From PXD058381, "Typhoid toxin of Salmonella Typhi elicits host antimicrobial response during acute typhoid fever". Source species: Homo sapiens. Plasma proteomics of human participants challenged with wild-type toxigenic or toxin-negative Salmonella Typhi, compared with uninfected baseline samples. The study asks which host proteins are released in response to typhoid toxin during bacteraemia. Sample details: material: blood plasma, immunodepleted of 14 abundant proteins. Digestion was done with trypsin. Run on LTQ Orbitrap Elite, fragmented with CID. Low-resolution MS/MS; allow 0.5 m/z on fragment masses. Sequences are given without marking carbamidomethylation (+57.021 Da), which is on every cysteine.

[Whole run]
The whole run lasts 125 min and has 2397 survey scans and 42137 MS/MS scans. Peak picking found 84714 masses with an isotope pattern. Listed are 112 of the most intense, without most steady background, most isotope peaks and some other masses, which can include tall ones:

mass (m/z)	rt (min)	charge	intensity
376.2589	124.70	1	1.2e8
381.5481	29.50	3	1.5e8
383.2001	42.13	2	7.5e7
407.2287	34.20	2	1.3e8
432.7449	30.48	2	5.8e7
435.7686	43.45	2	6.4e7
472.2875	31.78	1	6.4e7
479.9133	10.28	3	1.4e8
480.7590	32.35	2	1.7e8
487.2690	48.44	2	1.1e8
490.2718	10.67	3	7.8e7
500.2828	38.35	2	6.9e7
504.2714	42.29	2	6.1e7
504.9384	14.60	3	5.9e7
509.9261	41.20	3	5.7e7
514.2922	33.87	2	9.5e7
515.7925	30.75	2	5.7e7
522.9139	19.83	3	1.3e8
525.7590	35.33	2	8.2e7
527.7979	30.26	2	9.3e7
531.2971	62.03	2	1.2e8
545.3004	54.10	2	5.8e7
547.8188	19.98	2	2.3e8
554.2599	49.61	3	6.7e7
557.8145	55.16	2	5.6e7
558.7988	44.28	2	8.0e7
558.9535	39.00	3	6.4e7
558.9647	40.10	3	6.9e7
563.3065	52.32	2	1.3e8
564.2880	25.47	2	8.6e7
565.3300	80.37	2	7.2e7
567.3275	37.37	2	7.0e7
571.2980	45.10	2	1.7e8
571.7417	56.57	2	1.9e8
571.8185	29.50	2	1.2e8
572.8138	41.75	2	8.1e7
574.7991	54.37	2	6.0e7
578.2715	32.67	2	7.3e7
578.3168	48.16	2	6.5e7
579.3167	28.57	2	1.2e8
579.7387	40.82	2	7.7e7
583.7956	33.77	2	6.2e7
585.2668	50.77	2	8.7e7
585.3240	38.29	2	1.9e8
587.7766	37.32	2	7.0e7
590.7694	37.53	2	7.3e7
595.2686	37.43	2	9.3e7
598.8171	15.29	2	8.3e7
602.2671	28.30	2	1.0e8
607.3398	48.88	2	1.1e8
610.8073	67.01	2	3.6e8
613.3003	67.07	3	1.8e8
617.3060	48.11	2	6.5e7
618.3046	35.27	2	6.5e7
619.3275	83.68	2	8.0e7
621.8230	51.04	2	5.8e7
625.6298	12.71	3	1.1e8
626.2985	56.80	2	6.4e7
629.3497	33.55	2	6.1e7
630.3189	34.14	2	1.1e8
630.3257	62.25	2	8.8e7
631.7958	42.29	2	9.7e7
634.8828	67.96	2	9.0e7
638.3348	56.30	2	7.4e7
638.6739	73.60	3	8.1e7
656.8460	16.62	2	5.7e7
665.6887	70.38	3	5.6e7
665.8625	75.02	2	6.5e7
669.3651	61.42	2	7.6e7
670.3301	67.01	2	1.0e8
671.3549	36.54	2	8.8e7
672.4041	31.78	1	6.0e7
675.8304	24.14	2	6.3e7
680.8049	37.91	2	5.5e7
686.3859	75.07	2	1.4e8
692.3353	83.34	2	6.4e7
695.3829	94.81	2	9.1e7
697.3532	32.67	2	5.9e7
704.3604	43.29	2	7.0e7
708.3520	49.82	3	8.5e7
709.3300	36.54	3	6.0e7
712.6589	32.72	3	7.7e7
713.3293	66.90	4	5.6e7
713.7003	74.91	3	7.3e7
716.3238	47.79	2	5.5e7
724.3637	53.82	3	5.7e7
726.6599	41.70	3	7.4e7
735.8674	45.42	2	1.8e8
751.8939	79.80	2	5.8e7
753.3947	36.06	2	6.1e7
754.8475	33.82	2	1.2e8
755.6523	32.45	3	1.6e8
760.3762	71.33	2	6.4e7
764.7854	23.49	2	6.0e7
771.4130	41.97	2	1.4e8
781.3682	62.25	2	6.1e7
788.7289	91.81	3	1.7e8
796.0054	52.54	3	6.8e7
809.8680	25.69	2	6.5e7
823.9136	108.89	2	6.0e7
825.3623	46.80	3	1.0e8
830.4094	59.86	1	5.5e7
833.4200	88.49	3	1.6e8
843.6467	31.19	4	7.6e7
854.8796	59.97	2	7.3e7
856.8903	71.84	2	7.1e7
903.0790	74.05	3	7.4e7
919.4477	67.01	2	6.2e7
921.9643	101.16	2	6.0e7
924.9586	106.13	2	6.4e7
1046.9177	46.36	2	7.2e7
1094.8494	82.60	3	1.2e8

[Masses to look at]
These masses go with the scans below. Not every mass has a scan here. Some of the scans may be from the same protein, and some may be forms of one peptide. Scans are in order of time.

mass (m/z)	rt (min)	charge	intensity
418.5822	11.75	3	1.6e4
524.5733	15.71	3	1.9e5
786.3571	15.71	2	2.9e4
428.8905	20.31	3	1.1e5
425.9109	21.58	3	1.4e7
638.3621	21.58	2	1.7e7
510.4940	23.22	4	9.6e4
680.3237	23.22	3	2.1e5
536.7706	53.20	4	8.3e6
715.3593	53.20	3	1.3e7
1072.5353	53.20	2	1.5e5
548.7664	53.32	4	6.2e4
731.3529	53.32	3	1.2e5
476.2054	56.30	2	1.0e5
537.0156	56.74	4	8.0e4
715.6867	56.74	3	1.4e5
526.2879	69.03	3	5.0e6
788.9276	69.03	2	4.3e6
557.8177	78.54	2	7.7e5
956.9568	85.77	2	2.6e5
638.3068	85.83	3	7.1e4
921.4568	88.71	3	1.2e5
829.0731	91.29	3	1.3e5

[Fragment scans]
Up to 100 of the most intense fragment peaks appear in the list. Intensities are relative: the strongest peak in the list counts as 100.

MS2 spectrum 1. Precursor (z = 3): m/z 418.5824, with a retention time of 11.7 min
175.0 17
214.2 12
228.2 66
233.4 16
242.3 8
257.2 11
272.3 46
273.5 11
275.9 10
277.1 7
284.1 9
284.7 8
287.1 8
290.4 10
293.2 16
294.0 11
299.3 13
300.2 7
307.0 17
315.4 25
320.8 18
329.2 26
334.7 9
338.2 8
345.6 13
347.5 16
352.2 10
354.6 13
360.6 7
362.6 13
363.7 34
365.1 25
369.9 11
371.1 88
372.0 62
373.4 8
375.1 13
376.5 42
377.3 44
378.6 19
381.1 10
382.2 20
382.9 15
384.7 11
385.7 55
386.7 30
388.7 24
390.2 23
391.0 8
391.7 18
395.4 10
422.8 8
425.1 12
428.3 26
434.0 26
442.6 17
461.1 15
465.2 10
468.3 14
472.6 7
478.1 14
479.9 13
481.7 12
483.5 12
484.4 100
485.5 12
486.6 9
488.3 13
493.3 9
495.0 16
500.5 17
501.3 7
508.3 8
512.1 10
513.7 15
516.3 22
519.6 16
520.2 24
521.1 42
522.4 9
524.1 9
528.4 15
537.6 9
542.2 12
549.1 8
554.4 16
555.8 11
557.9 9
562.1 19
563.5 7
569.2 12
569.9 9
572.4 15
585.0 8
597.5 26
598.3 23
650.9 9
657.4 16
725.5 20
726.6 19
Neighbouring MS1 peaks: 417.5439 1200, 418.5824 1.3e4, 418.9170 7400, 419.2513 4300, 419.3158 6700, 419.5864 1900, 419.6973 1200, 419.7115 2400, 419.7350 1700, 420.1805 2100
Best candidate: QKNLLGSGPALR
Assignment confidence: probable
From: Zinc finger MYM-type protein 6 (ZMYM6, O95789)
Fragment annotation: 484.4: b4, 371.1: b3 or b7++, 385.7: y8++, 329.2: y7++, 597.5: b5, 442.6: y9++, 657.4: y7, 485.5: b4 iso1, 257.2: b2, 563.5: y11++

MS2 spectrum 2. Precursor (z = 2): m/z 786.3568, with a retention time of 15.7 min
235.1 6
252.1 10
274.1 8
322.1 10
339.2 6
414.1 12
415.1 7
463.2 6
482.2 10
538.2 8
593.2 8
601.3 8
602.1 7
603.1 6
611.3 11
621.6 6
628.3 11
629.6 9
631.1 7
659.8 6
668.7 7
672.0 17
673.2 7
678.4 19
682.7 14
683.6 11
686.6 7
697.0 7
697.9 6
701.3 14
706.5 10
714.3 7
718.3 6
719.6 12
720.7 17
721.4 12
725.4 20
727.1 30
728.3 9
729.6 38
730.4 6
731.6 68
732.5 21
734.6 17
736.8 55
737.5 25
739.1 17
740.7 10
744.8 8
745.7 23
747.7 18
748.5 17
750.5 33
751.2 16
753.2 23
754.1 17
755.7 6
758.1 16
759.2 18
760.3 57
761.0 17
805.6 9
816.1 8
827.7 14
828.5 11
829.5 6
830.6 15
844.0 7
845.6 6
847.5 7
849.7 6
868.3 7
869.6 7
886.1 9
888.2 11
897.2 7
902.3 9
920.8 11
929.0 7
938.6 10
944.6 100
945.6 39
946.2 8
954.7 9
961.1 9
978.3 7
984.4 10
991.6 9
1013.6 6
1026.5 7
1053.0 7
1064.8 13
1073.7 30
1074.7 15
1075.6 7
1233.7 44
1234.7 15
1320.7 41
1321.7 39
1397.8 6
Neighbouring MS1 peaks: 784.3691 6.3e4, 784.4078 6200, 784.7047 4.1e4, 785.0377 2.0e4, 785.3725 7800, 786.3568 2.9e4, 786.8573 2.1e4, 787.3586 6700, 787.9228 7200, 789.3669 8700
Best candidate: NHSCEPCQTLAVR
Assignment confidence: confident
From: Coagulation factor XII (F12, P00748)
Fragment annotation: 944.6: y8, 1233.7: y10, 1320.7: y11, 1321.7: y11 iso1, 945.6: y8 iso1, 729.6: y12++, 1073.7: y9, 725.4: b6, 1074.7: y9 iso1, 1234.7: y10 iso1, 628.3: b5, 611.3: b5-NH3, 482.2: b4-NH3, 252.1: b2, 847.5: y7, 868.3: b7-NH3, 235.1: b2-NH3, 1013.6: b8, 1397.8: b12, 339.2: b3

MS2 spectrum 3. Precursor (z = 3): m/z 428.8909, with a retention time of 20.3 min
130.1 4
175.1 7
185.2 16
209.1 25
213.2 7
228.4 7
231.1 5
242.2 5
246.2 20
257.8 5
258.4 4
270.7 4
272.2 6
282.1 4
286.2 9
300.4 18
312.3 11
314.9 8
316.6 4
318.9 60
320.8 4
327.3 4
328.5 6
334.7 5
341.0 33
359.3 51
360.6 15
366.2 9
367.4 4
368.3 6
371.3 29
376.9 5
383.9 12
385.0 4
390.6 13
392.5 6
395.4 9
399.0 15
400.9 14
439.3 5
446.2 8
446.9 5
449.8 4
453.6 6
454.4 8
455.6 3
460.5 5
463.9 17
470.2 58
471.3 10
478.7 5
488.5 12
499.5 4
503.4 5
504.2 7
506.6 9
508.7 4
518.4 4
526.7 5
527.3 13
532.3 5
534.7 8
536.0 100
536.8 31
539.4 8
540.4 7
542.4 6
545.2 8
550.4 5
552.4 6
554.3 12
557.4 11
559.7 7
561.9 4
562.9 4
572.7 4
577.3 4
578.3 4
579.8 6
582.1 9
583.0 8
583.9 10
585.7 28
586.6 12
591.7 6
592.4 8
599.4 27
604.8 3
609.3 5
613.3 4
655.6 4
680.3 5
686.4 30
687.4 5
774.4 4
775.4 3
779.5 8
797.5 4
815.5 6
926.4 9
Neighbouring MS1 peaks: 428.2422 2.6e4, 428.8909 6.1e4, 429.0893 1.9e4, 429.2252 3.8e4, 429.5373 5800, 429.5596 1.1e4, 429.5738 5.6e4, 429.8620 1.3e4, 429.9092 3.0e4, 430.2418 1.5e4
Best candidate: DRVVEES[-18.0106]ELAR
Assignment confidence: probable
From: Complement component C9 (C9, P02748)
Fragment annotation: 470.2: b4, 359.3: y3, 686.4: y6, 371.3: b3, 585.7: y10++, 599.4: b5, 246.2: y2, 300.4: b5++, 463.9: b8++, 488.5: y4, 557.4: y5, 471.3: b4 iso1, 926.4: b8, 175.1: y1, 815.5: y7, 272.2: b2, 687.4: y6 iso1

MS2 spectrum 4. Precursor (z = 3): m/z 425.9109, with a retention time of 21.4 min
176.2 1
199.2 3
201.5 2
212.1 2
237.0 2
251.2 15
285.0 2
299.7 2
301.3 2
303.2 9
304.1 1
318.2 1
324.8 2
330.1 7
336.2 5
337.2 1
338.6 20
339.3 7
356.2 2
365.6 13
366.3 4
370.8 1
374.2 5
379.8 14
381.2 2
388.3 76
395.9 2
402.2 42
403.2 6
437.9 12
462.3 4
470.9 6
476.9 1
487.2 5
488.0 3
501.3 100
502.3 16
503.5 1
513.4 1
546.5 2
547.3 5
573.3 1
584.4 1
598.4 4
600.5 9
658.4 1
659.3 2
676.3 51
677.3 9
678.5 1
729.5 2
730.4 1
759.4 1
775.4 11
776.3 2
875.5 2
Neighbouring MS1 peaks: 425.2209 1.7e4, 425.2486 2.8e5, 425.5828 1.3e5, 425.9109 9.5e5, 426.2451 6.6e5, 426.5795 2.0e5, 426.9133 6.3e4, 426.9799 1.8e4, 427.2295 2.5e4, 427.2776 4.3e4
Best candidate: HVVPNEVVVQR
Assignment confidence: confident
From: Gelsolin (GSN, P06396)
Fragment annotation: 501.3: y4, 388.3: b7++, 676.3: b6, 402.2: y3, 338.6: b6++, 502.3: y4 iso1, 251.2: y4++, 365.6: y6++, 437.9: b8++, 775.4: b7, 677.3: b6 iso1, 303.2: y2, 600.5: y5, 403.2: y3 iso1, 470.9: y8++, 547.3: b5, 336.2: b3, 487.2: b9++, 356.2: y6-H2O++, 776.3: b7 iso1, 237.0: b2

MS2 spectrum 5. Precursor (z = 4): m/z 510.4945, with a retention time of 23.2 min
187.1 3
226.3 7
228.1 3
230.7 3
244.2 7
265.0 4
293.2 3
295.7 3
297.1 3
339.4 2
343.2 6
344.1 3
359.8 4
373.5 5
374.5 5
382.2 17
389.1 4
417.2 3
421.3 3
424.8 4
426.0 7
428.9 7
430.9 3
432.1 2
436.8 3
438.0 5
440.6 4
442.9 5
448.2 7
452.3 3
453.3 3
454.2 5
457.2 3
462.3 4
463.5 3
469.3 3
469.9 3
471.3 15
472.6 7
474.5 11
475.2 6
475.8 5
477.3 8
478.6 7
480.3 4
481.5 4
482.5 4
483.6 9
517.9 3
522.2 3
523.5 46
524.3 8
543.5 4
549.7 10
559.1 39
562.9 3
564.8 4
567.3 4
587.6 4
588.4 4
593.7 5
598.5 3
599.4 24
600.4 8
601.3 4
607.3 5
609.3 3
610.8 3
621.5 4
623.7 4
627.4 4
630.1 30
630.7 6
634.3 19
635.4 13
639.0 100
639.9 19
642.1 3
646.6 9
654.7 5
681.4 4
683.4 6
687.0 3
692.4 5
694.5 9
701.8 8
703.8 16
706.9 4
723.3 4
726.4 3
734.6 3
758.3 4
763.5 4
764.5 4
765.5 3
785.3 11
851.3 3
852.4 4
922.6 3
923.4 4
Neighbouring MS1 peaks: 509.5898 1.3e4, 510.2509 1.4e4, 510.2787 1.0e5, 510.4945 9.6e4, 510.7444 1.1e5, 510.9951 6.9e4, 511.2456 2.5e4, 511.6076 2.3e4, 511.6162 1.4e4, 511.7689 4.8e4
Best candidate: DKVQYECATGYYTAGGKK
Assignment confidence: confident
From: Coagulation factor XIII B chain (F13B, P05160)
Fragment annotation: 639.0: y12++, 523.5: y10++, 559.1: y11++, 599.4: y16+++, 634.3: b5, 382.2: b6++, 703.8: y13++, 471.3: b4, 785.3: y14++, 694.5: y13-H2O++, 244.2: b2, 343.2: b3, 763.5: b6, 923.4: b7

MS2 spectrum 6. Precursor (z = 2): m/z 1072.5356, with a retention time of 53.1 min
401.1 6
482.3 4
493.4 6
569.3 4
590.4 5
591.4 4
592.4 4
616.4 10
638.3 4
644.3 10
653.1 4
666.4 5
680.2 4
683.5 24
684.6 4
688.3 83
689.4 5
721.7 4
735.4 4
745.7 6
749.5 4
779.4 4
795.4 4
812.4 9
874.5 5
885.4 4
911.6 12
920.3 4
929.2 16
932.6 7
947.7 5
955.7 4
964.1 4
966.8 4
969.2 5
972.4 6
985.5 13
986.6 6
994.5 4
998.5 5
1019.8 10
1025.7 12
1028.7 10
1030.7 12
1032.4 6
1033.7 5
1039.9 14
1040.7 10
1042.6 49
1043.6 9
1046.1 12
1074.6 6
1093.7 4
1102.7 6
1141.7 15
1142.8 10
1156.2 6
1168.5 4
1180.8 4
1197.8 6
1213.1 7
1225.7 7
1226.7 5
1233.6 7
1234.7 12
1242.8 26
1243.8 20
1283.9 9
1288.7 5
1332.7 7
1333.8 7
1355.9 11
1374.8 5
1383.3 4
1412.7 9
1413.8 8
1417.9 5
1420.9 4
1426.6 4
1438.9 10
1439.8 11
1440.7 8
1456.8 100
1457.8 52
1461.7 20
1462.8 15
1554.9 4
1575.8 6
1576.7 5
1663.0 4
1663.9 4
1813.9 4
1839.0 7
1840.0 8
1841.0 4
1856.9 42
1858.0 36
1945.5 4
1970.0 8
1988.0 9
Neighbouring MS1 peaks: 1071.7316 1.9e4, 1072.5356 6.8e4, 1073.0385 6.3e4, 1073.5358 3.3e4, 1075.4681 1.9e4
Best candidate: MRPSTDTITVMVENSHGLR
Assignment confidence: confident
From: Complement C4-B (C4B, P0C0L5) (or a close relative)
Fragment annotation: 1456.8: y13, 688.3: b6, 1457.8: y13 iso1, 1042.6: y9, 1856.9: y17 or b17, 1242.8: y11, 683.5: y6, 1461.7: b13, 1243.8: y11 iso1, 929.2: y17++ or b17++, 1462.8: b13 iso1, 1141.7: y10, 985.5: b9-H2O, 911.6: y8, 1439.8: y13-NH3, 1355.9: y12, 1438.9: y13-H2O, 1142.8: y10 iso1, 812.4: y7, 1043.6: y9 iso1, 1970.0: b18, 1440.7: y13-NH3 iso1, 1332.7: b12, 1225.7: y11-NH3, 1333.8: b12 iso1, 1233.6: b11, 1074.6: a10, 1102.7: b10, 1575.8: b14, 689.4: b6 iso1, 666.4: y6-NH3, 1576.7: b14 iso1, 1226.7: y11-NH3 iso1, 874.5: a8, 482.3: y4, 1663.0: b15, 1663.9: b15 iso1, 795.4: y7-NH3, 885.4: b8-NH3, 569.3: y5, 684.6: y6 iso1

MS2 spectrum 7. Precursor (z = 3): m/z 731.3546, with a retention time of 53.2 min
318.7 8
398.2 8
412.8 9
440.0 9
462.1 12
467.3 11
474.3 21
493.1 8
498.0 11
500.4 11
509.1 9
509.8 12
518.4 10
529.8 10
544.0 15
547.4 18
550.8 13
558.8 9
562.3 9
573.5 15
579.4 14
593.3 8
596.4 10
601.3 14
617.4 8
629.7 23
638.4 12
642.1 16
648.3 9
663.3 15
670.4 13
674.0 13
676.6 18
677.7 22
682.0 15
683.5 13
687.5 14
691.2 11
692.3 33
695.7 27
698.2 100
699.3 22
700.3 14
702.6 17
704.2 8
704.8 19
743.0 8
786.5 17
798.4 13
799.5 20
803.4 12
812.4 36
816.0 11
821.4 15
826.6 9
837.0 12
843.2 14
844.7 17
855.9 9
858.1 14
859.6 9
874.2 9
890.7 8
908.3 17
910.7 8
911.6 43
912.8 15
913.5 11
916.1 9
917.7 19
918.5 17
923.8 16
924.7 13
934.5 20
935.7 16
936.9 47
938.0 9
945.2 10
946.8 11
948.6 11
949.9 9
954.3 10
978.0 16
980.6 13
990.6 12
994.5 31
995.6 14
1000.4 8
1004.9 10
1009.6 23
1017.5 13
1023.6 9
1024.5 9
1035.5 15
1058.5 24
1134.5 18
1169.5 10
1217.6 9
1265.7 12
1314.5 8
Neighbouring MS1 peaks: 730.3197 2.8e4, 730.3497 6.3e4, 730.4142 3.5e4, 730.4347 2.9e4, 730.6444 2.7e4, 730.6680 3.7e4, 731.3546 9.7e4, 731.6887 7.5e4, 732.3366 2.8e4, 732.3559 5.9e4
Compared with scan 6, this peptide measures about 47.99 Da heavier. The peaks in common include that scan's y6, y7 and y8.
Best candidate: M[+31.9898]RPSTDTITVM[+15.9949]VENSHGLR
Assignment confidence: probable
From: Complement C4-B (C4B, P0C0L5) (or a close relative)
Fragment annotation: 936.9: y17++, 911.6: y8, 812.4: y7, 692.3: a6, 1058.5: y9, 1009.6: b18++, 934.5: b8, 1134.5: b10, 1035.5: b9, 821.4: b7, 912.8: y8 iso1, 579.4: y10++, 683.5: y6, 803.4: b7-H2O or b14-H2O++, 691.2: b12++, 529.8: y9++, 518.4: b9++, 855.9: b15++

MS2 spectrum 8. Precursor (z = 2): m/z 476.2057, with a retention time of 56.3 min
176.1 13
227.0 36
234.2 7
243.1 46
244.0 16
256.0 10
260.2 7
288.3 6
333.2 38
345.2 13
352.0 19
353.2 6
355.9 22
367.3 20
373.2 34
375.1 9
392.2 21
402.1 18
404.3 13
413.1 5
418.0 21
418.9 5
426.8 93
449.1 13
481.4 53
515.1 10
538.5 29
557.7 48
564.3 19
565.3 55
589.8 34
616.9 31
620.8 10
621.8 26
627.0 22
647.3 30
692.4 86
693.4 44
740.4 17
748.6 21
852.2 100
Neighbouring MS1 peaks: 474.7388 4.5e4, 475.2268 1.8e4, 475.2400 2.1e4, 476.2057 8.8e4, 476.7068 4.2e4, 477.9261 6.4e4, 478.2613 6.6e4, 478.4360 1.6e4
Best candidate: VCQCAEGK
Assignment confidence: confident
From: Complement C4-B (C4B, P0C0L5) (or a close relative)
Fragment annotation: 852.2: y7, 426.8: y7++, 692.4: y6, 693.4: y6 iso1, 333.2: y3, 564.3: y5, 404.3: y4, 260.2: b2

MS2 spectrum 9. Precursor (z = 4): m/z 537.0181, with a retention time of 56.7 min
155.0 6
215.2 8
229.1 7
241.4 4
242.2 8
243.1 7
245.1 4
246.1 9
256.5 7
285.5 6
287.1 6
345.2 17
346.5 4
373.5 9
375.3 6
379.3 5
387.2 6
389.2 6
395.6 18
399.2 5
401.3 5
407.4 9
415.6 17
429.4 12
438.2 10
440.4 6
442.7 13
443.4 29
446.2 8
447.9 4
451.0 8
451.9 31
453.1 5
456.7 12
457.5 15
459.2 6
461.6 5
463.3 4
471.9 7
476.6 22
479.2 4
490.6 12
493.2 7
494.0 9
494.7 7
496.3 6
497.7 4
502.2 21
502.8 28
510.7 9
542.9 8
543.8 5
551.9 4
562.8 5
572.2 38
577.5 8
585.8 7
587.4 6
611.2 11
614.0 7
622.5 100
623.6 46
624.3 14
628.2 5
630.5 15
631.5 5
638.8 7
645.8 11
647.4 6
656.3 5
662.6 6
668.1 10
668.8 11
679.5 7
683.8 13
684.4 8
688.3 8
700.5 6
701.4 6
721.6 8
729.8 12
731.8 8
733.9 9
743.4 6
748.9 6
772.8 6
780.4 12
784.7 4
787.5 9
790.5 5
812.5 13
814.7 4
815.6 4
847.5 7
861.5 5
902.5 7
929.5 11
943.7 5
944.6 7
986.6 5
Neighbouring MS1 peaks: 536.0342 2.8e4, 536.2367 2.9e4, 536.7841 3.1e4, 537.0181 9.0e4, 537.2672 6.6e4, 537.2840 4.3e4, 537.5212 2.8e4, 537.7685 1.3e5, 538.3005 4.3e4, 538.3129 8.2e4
Best candidate: MRPSTDTITVMVEN[+0.9840]SHGLR
Assignment confidence: probable
From: Complement C4-B (C4B, P0C0L5) (or a close relative)
Fragment annotation: 622.5: y11++, 572.2: y10++, 451.9: b8++, 502.2: b9++, 345.2: y3, 456.7: y8++, 729.8: y13++, 929.5: y17++ or b17++, 407.4: y7++, 684.4: y6, 688.3: b6, 542.9: b10-H2O++, 902.5: b8

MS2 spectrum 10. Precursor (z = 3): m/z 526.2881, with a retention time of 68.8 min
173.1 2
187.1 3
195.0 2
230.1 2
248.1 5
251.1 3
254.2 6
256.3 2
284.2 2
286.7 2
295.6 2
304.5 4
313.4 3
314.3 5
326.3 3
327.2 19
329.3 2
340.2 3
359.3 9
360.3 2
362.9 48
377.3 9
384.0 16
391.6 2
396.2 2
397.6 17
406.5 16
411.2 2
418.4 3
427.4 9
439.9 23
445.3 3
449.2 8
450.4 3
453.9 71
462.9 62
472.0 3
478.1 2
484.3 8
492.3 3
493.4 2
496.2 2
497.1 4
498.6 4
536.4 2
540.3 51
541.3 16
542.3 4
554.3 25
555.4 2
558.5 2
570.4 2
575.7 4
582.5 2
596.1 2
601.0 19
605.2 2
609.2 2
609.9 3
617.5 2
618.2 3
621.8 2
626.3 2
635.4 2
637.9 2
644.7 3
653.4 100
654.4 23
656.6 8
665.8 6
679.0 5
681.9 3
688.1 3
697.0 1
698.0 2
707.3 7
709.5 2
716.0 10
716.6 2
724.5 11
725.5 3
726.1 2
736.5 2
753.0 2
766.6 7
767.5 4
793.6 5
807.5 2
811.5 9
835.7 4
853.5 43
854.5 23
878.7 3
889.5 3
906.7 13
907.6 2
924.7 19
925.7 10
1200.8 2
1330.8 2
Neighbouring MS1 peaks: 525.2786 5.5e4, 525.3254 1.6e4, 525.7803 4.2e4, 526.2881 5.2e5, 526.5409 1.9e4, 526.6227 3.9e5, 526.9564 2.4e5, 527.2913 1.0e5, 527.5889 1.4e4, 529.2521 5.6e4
Best candidate: RPWNVASLIYETK
Assignment confidence: confident
From: Complement component C9 (C9, P02748)
Fragment annotation: 653.4: y5 or b5, 453.9: b8-H2O++ or y8-H2O++, 462.9: y8++ or b8++, 540.3: y4, 362.9: b6++, 853.5: y7, 554.3: b4, 854.5: y7 iso1, 601.0: b10++, 924.7: y8 or b8, 327.2: b5++ or y5++, 397.6: b7-H2O++ or b7-NH3++, 541.3: y4 iso1, 406.5: b7++, 384.0: y6++, 906.7: b8-H2O or y8-H2O, 724.5: b6, 716.0: b12++, 359.3: y3-H2O, 811.5: b7, 427.4: y7++, 377.3: y3, 766.6: y6, 254.2: b2, 767.5: y6 iso1, 725.5: b6 iso1, 555.4: b4 iso1, 360.3: y3-H2O iso1

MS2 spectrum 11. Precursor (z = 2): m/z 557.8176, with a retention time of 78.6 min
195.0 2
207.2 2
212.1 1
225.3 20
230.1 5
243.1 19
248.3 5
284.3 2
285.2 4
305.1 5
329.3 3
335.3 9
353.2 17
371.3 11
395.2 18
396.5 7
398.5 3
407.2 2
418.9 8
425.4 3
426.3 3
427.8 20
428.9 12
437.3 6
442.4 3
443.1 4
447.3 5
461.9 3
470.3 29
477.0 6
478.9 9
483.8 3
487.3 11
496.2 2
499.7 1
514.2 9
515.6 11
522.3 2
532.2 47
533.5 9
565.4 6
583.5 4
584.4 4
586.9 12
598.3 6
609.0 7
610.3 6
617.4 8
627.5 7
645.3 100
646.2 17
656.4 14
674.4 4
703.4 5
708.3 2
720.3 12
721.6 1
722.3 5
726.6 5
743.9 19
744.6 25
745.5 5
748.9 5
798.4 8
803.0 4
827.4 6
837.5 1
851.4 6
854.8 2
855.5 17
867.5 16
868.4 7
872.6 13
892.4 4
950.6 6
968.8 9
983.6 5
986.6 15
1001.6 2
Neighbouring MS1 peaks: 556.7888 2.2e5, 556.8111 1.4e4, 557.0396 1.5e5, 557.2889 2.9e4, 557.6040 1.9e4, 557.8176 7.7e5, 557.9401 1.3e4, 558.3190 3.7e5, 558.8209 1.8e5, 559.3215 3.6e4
Best candidate: [+27.9949]-ITQVLHFTK
Assignment confidence: probable
From: Complement C4-B (C4B, P0C0L5) (or a close relative)
Fragment annotation: 645.3: y5, 532.2: y4, 470.3: b4, 744.6: y6, 225.3: b2-H2O, 243.1: b2, 395.2: y3, 855.5: y7-NH3, 353.2: b3-H2O, 646.2: y5 iso1, 867.5: b7, 872.6: y7, 720.3: b6, 371.3: b3, 487.3: y8++, 514.2: y4-H2O, 868.4: b7 iso1, 565.4: b5-H2O, 950.6: b8-H2O, 248.3: y2, 745.5: y6 iso1, 230.1: y2-H2O, 703.4: b6-NH3, 583.5: b5

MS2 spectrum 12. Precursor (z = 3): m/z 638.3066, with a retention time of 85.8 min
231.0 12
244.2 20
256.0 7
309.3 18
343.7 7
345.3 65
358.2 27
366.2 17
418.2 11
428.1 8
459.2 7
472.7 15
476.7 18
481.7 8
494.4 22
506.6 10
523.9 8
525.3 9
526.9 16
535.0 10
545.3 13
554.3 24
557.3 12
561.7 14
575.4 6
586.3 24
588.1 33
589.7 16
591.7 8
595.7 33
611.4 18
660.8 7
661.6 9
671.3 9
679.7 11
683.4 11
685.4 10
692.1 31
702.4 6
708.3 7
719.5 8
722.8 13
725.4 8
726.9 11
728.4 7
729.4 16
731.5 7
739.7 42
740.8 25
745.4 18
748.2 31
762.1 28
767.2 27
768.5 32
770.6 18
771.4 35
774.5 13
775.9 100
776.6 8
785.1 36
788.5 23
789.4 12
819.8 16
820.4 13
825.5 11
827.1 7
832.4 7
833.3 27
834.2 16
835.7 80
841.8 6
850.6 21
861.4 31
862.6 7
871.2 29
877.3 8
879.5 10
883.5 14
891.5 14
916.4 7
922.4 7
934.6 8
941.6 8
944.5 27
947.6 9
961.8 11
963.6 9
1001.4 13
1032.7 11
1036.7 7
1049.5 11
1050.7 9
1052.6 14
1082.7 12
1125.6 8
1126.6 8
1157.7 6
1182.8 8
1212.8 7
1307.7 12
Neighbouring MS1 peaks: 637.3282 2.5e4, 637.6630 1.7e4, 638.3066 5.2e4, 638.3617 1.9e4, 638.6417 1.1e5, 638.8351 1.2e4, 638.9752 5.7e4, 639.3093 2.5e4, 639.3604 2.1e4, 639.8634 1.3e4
Best candidate: TEEVECLTYGWSLTPK
Assignment confidence: confident
From: Coagulation factor XIII B chain (F13B, P05160)
Fragment annotation: 775.9: b13-H2O++, 835.7: b14++, 345.3: y3, 785.1: b13++, 771.4: y7-NH3, 768.5: y13-H2O++, 861.4: b7, 748.2: b6, 554.3: b9-H2O++, 788.5: y7, 244.2: y2, 476.7: y8++, 526.9: y9++, 1052.6: y9, 545.3: y5, 789.4: y7 iso1, 1307.7: y11-H2O, 1125.6: b9, 591.7: b10++, 481.7: b8++, 459.2: b4, 862.6: b7 iso1, 731.5: y6, 841.8: y14++

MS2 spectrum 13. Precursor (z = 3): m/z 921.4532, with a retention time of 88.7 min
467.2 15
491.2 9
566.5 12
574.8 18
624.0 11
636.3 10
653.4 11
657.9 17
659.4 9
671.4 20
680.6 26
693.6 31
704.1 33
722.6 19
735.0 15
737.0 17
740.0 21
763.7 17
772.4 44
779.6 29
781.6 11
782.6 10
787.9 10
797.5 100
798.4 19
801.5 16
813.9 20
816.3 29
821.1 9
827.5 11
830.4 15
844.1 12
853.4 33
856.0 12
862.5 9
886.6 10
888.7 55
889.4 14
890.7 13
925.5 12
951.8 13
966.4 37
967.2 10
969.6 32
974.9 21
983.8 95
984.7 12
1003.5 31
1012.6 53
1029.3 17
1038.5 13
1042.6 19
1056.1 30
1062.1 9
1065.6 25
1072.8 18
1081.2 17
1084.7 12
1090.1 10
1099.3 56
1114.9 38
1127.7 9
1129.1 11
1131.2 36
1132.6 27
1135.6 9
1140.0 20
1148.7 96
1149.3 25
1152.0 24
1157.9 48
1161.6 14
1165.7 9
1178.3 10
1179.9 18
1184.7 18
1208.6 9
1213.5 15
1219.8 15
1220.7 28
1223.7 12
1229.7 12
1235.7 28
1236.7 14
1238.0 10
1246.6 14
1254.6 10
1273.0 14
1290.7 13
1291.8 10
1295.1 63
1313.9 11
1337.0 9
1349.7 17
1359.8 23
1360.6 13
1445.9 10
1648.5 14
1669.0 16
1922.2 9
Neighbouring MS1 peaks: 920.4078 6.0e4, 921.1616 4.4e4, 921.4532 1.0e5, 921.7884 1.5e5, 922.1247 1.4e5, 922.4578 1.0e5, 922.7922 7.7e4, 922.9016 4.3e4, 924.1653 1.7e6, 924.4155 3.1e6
Best candidate: HPPVVMN[+0.9840]GAVADGILASYATGSSVEYR
Assignment confidence: likely
From: Coagulation factor XIII B chain (F13B, P05160), if the peptide is right
Fragment annotation: 797.5: y7, 1148.7: b24++, 983.8: b20++, 1295.1: b26++, 1099.3: b23++, 888.7: b18-H2O++, 772.4: b16++, 969.6: y9, 693.6: y13-H2O++, 1003.5: b10, 816.3: b17++ or b8-NH3, 1132.6: y10, 680.6: b14++, 1359.8: b14, 798.4: y7 iso1, 737.0: b15++, 467.2: y3, 1213.5: b25++, 1246.6: b13, 1290.7: y12, 566.5: y4, 653.4: y5, 624.0: b13++, 1291.8: y12 iso1, 886.6: b9-H2O

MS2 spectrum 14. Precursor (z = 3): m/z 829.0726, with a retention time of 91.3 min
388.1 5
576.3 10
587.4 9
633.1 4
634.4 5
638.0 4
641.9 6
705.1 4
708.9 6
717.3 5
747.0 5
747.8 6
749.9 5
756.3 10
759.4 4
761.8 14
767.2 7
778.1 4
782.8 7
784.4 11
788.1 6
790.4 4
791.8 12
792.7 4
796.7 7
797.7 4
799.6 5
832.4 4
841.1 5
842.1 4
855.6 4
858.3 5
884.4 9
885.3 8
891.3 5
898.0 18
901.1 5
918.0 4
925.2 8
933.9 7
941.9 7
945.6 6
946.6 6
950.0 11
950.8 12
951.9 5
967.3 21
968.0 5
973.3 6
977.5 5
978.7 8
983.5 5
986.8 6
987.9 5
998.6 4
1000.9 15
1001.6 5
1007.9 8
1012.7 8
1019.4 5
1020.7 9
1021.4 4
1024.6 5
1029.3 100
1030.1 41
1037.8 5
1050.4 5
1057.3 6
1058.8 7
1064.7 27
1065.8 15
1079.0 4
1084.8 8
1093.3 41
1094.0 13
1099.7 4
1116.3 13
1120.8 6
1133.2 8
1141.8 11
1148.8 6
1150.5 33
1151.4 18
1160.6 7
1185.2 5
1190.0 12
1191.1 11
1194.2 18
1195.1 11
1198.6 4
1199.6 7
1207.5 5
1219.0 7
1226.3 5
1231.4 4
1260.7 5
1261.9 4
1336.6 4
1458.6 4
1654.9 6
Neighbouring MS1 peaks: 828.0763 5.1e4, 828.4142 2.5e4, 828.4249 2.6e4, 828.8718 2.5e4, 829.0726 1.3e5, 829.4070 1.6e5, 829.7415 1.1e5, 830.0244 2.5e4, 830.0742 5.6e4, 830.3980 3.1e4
Best candidate: VSNGAGTMSVSLVADENPFAQGALK with a sodium ion in place of a proton (+21.982 Da) (unlocalised)
Assignment confidence: probable
From: Gelsolin (GSN, P06396)
Fragment annotation: 1029.3: y20++, 1093.3: y22++, 1150.5: y23++, 1064.7: y21++, 1000.9: y19++, 761.8: b16-H2O++, 791.8: y15++, 950.0: y18++ or b19++, 587.4: y6 or b7, 884.4: y17++, 747.8: y14++, 945.6: y9, 641.9: y12++, 841.1: y16++

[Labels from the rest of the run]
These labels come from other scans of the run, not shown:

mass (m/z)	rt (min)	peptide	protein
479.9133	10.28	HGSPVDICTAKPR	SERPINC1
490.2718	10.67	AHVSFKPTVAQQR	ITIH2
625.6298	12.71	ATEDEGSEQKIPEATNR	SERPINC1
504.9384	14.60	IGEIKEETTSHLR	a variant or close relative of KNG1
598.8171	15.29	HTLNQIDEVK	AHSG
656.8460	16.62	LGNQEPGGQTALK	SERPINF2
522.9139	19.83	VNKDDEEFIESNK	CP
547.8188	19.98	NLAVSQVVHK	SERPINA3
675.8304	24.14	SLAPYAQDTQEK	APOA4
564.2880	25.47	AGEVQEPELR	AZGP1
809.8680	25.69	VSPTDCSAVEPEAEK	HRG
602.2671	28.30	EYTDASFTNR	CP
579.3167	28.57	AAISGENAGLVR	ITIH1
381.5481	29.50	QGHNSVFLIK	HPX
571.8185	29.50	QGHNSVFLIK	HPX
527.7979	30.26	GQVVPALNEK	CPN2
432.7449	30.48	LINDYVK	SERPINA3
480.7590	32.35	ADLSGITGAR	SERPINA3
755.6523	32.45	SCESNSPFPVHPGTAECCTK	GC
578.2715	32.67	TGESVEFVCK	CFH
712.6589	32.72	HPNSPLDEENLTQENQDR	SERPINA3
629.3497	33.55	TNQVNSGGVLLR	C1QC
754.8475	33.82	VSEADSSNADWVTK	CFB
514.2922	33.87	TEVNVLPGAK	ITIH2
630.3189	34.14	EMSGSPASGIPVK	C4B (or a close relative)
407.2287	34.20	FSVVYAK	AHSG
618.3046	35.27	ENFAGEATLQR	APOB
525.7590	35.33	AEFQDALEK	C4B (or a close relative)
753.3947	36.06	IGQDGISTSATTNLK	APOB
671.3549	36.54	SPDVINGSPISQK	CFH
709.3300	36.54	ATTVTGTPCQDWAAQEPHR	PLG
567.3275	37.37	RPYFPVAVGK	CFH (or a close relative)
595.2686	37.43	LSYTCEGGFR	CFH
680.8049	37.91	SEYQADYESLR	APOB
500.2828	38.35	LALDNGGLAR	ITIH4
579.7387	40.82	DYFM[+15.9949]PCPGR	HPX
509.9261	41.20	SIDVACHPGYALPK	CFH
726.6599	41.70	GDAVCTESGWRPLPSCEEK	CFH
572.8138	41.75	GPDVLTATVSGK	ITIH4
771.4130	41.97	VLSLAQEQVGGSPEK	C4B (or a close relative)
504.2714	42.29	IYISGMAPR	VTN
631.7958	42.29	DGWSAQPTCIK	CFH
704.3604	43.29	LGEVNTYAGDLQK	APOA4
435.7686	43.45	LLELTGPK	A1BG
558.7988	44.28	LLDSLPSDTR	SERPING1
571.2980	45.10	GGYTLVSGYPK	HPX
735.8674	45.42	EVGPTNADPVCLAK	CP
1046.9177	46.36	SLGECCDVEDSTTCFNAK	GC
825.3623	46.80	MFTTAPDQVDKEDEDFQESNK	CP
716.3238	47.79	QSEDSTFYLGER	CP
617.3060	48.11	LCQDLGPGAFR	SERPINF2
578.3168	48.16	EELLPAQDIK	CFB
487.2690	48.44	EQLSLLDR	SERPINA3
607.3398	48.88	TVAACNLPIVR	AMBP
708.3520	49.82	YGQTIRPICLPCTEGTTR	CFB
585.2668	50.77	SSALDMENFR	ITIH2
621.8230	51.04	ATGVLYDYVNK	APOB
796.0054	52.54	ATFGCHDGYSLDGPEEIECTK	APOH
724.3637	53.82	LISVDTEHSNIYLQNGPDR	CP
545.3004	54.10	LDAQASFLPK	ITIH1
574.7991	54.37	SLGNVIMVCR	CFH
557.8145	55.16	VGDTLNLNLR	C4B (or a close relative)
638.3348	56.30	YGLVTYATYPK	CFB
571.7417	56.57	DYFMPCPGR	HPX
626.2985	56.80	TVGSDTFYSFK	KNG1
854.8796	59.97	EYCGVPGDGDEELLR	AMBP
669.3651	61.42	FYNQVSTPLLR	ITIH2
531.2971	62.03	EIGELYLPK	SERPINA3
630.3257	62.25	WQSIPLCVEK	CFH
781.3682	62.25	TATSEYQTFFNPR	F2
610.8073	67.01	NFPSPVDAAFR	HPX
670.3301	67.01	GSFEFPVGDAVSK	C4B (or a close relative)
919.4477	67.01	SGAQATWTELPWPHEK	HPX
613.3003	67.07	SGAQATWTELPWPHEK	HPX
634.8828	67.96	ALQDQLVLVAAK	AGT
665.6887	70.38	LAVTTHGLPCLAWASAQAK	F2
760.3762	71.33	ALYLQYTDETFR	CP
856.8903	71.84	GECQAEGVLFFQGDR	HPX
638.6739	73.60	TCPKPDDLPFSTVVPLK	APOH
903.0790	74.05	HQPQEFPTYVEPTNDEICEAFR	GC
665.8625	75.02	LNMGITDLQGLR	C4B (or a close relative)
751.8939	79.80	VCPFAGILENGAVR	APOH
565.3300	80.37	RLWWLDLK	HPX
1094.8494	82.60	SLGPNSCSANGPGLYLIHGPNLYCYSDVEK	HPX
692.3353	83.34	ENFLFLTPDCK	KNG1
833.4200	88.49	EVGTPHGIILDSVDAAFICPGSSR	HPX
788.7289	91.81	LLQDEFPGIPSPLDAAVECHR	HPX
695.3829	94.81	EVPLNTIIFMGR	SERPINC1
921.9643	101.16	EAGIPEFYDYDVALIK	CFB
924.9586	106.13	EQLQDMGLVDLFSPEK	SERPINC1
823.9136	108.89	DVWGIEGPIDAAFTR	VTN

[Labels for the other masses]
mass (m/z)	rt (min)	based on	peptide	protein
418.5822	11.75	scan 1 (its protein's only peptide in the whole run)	QKNLLGSGPALR	ZMYM6 (rests on one peptide)
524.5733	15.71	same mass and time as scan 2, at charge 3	NHSCEPCQTLAVR	F12
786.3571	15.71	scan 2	NHSCEPCQTLAVR	F12
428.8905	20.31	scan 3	DRVVEES[-18.0106]ELAR	C9
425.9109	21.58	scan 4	HVVPNEVVVQR	GSN
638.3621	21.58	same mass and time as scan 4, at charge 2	HVVPNEVVVQR	GSN
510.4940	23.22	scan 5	DKVQYECATGYYTAGGKK	F13B
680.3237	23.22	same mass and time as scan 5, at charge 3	DKVQYECATGYYTAGGKK	F13B
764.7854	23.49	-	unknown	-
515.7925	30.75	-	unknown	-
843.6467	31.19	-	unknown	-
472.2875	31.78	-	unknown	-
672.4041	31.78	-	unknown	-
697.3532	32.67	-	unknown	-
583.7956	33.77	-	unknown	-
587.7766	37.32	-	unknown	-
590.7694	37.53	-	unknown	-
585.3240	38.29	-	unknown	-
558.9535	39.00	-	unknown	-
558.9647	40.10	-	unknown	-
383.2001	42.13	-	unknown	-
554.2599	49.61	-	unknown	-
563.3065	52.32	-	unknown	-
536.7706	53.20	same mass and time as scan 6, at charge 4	MRPSTDTITVMVENSHGLR	C4B (or a close relative)
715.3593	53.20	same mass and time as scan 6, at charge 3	MRPSTDTITVMVENSHGLR	C4B (or a close relative)
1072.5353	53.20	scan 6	MRPSTDTITVMVENSHGLR	C4B (or a close relative)
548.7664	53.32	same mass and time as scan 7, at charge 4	M[+31.9898]RPSTDTITVM[+15.9949]VENSHGLR	C4B (or a close relative)
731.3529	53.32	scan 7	M[+31.9898]RPSTDTITVM[+15.9949]VENSHGLR	C4B (or a close relative)
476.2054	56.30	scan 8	VCQCAEGK	C4B (or a close relative)
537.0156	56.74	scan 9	MRPSTDTITVMVEN[+0.9840]SHGLR	C4B (or a close relative)
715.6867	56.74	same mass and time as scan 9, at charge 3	MRPSTDTITVMVEN[+0.9840]SHGLR	C4B (or a close relative)
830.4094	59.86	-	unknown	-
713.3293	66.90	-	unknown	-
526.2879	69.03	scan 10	RPWNVASLIYETK	C9
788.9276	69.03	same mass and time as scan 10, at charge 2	RPWNVASLIYETK	C9
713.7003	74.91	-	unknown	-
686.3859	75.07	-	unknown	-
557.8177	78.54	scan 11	[+27.9949]-ITQVLHFTK	C4B (or a close relative)
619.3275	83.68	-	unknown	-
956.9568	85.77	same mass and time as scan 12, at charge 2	TEEVECLTYGWSLTPK	F13B
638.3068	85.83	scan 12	TEEVECLTYGWSLTPK	F13B
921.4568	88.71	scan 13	HPPVVMN[+0.9840]GAVADGILASYATGSSVEYR (uncertain)	F13B, if the peptide is right
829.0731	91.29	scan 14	VSNGAGTMSVSLVADENPFAQGALK, carrying a sodium ion in place of a proton (+21.982 Da) at an undetermined site	GSN
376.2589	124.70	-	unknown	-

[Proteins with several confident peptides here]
- Scans 3 and 10: 2 peptides of Complement component C9 (C9, P02748). These scans cover residues 144-154 and 195-207 of its 559 residues.
- Scans 4 and 14: 2 peptides of Gelsolin (GSN, P06396). These scans cover residues 178-188 and 303-327 of its 782 residues.
- Scans 5 and 12: 2 peptides of Coagulation factor XIII B chain (F13B, P05160). These scans cover residues 174-207 of its 661 residues. Scan 13 may belong here too.
- Scans 6, 7, 8, 9 and 11: 3 peptides of Complement C4-B (C4B, P0C0L5). These scans cover residues 167-185, 1587-1594 and 1647-1655 of its 1744 residues. Each could also come from a close relative.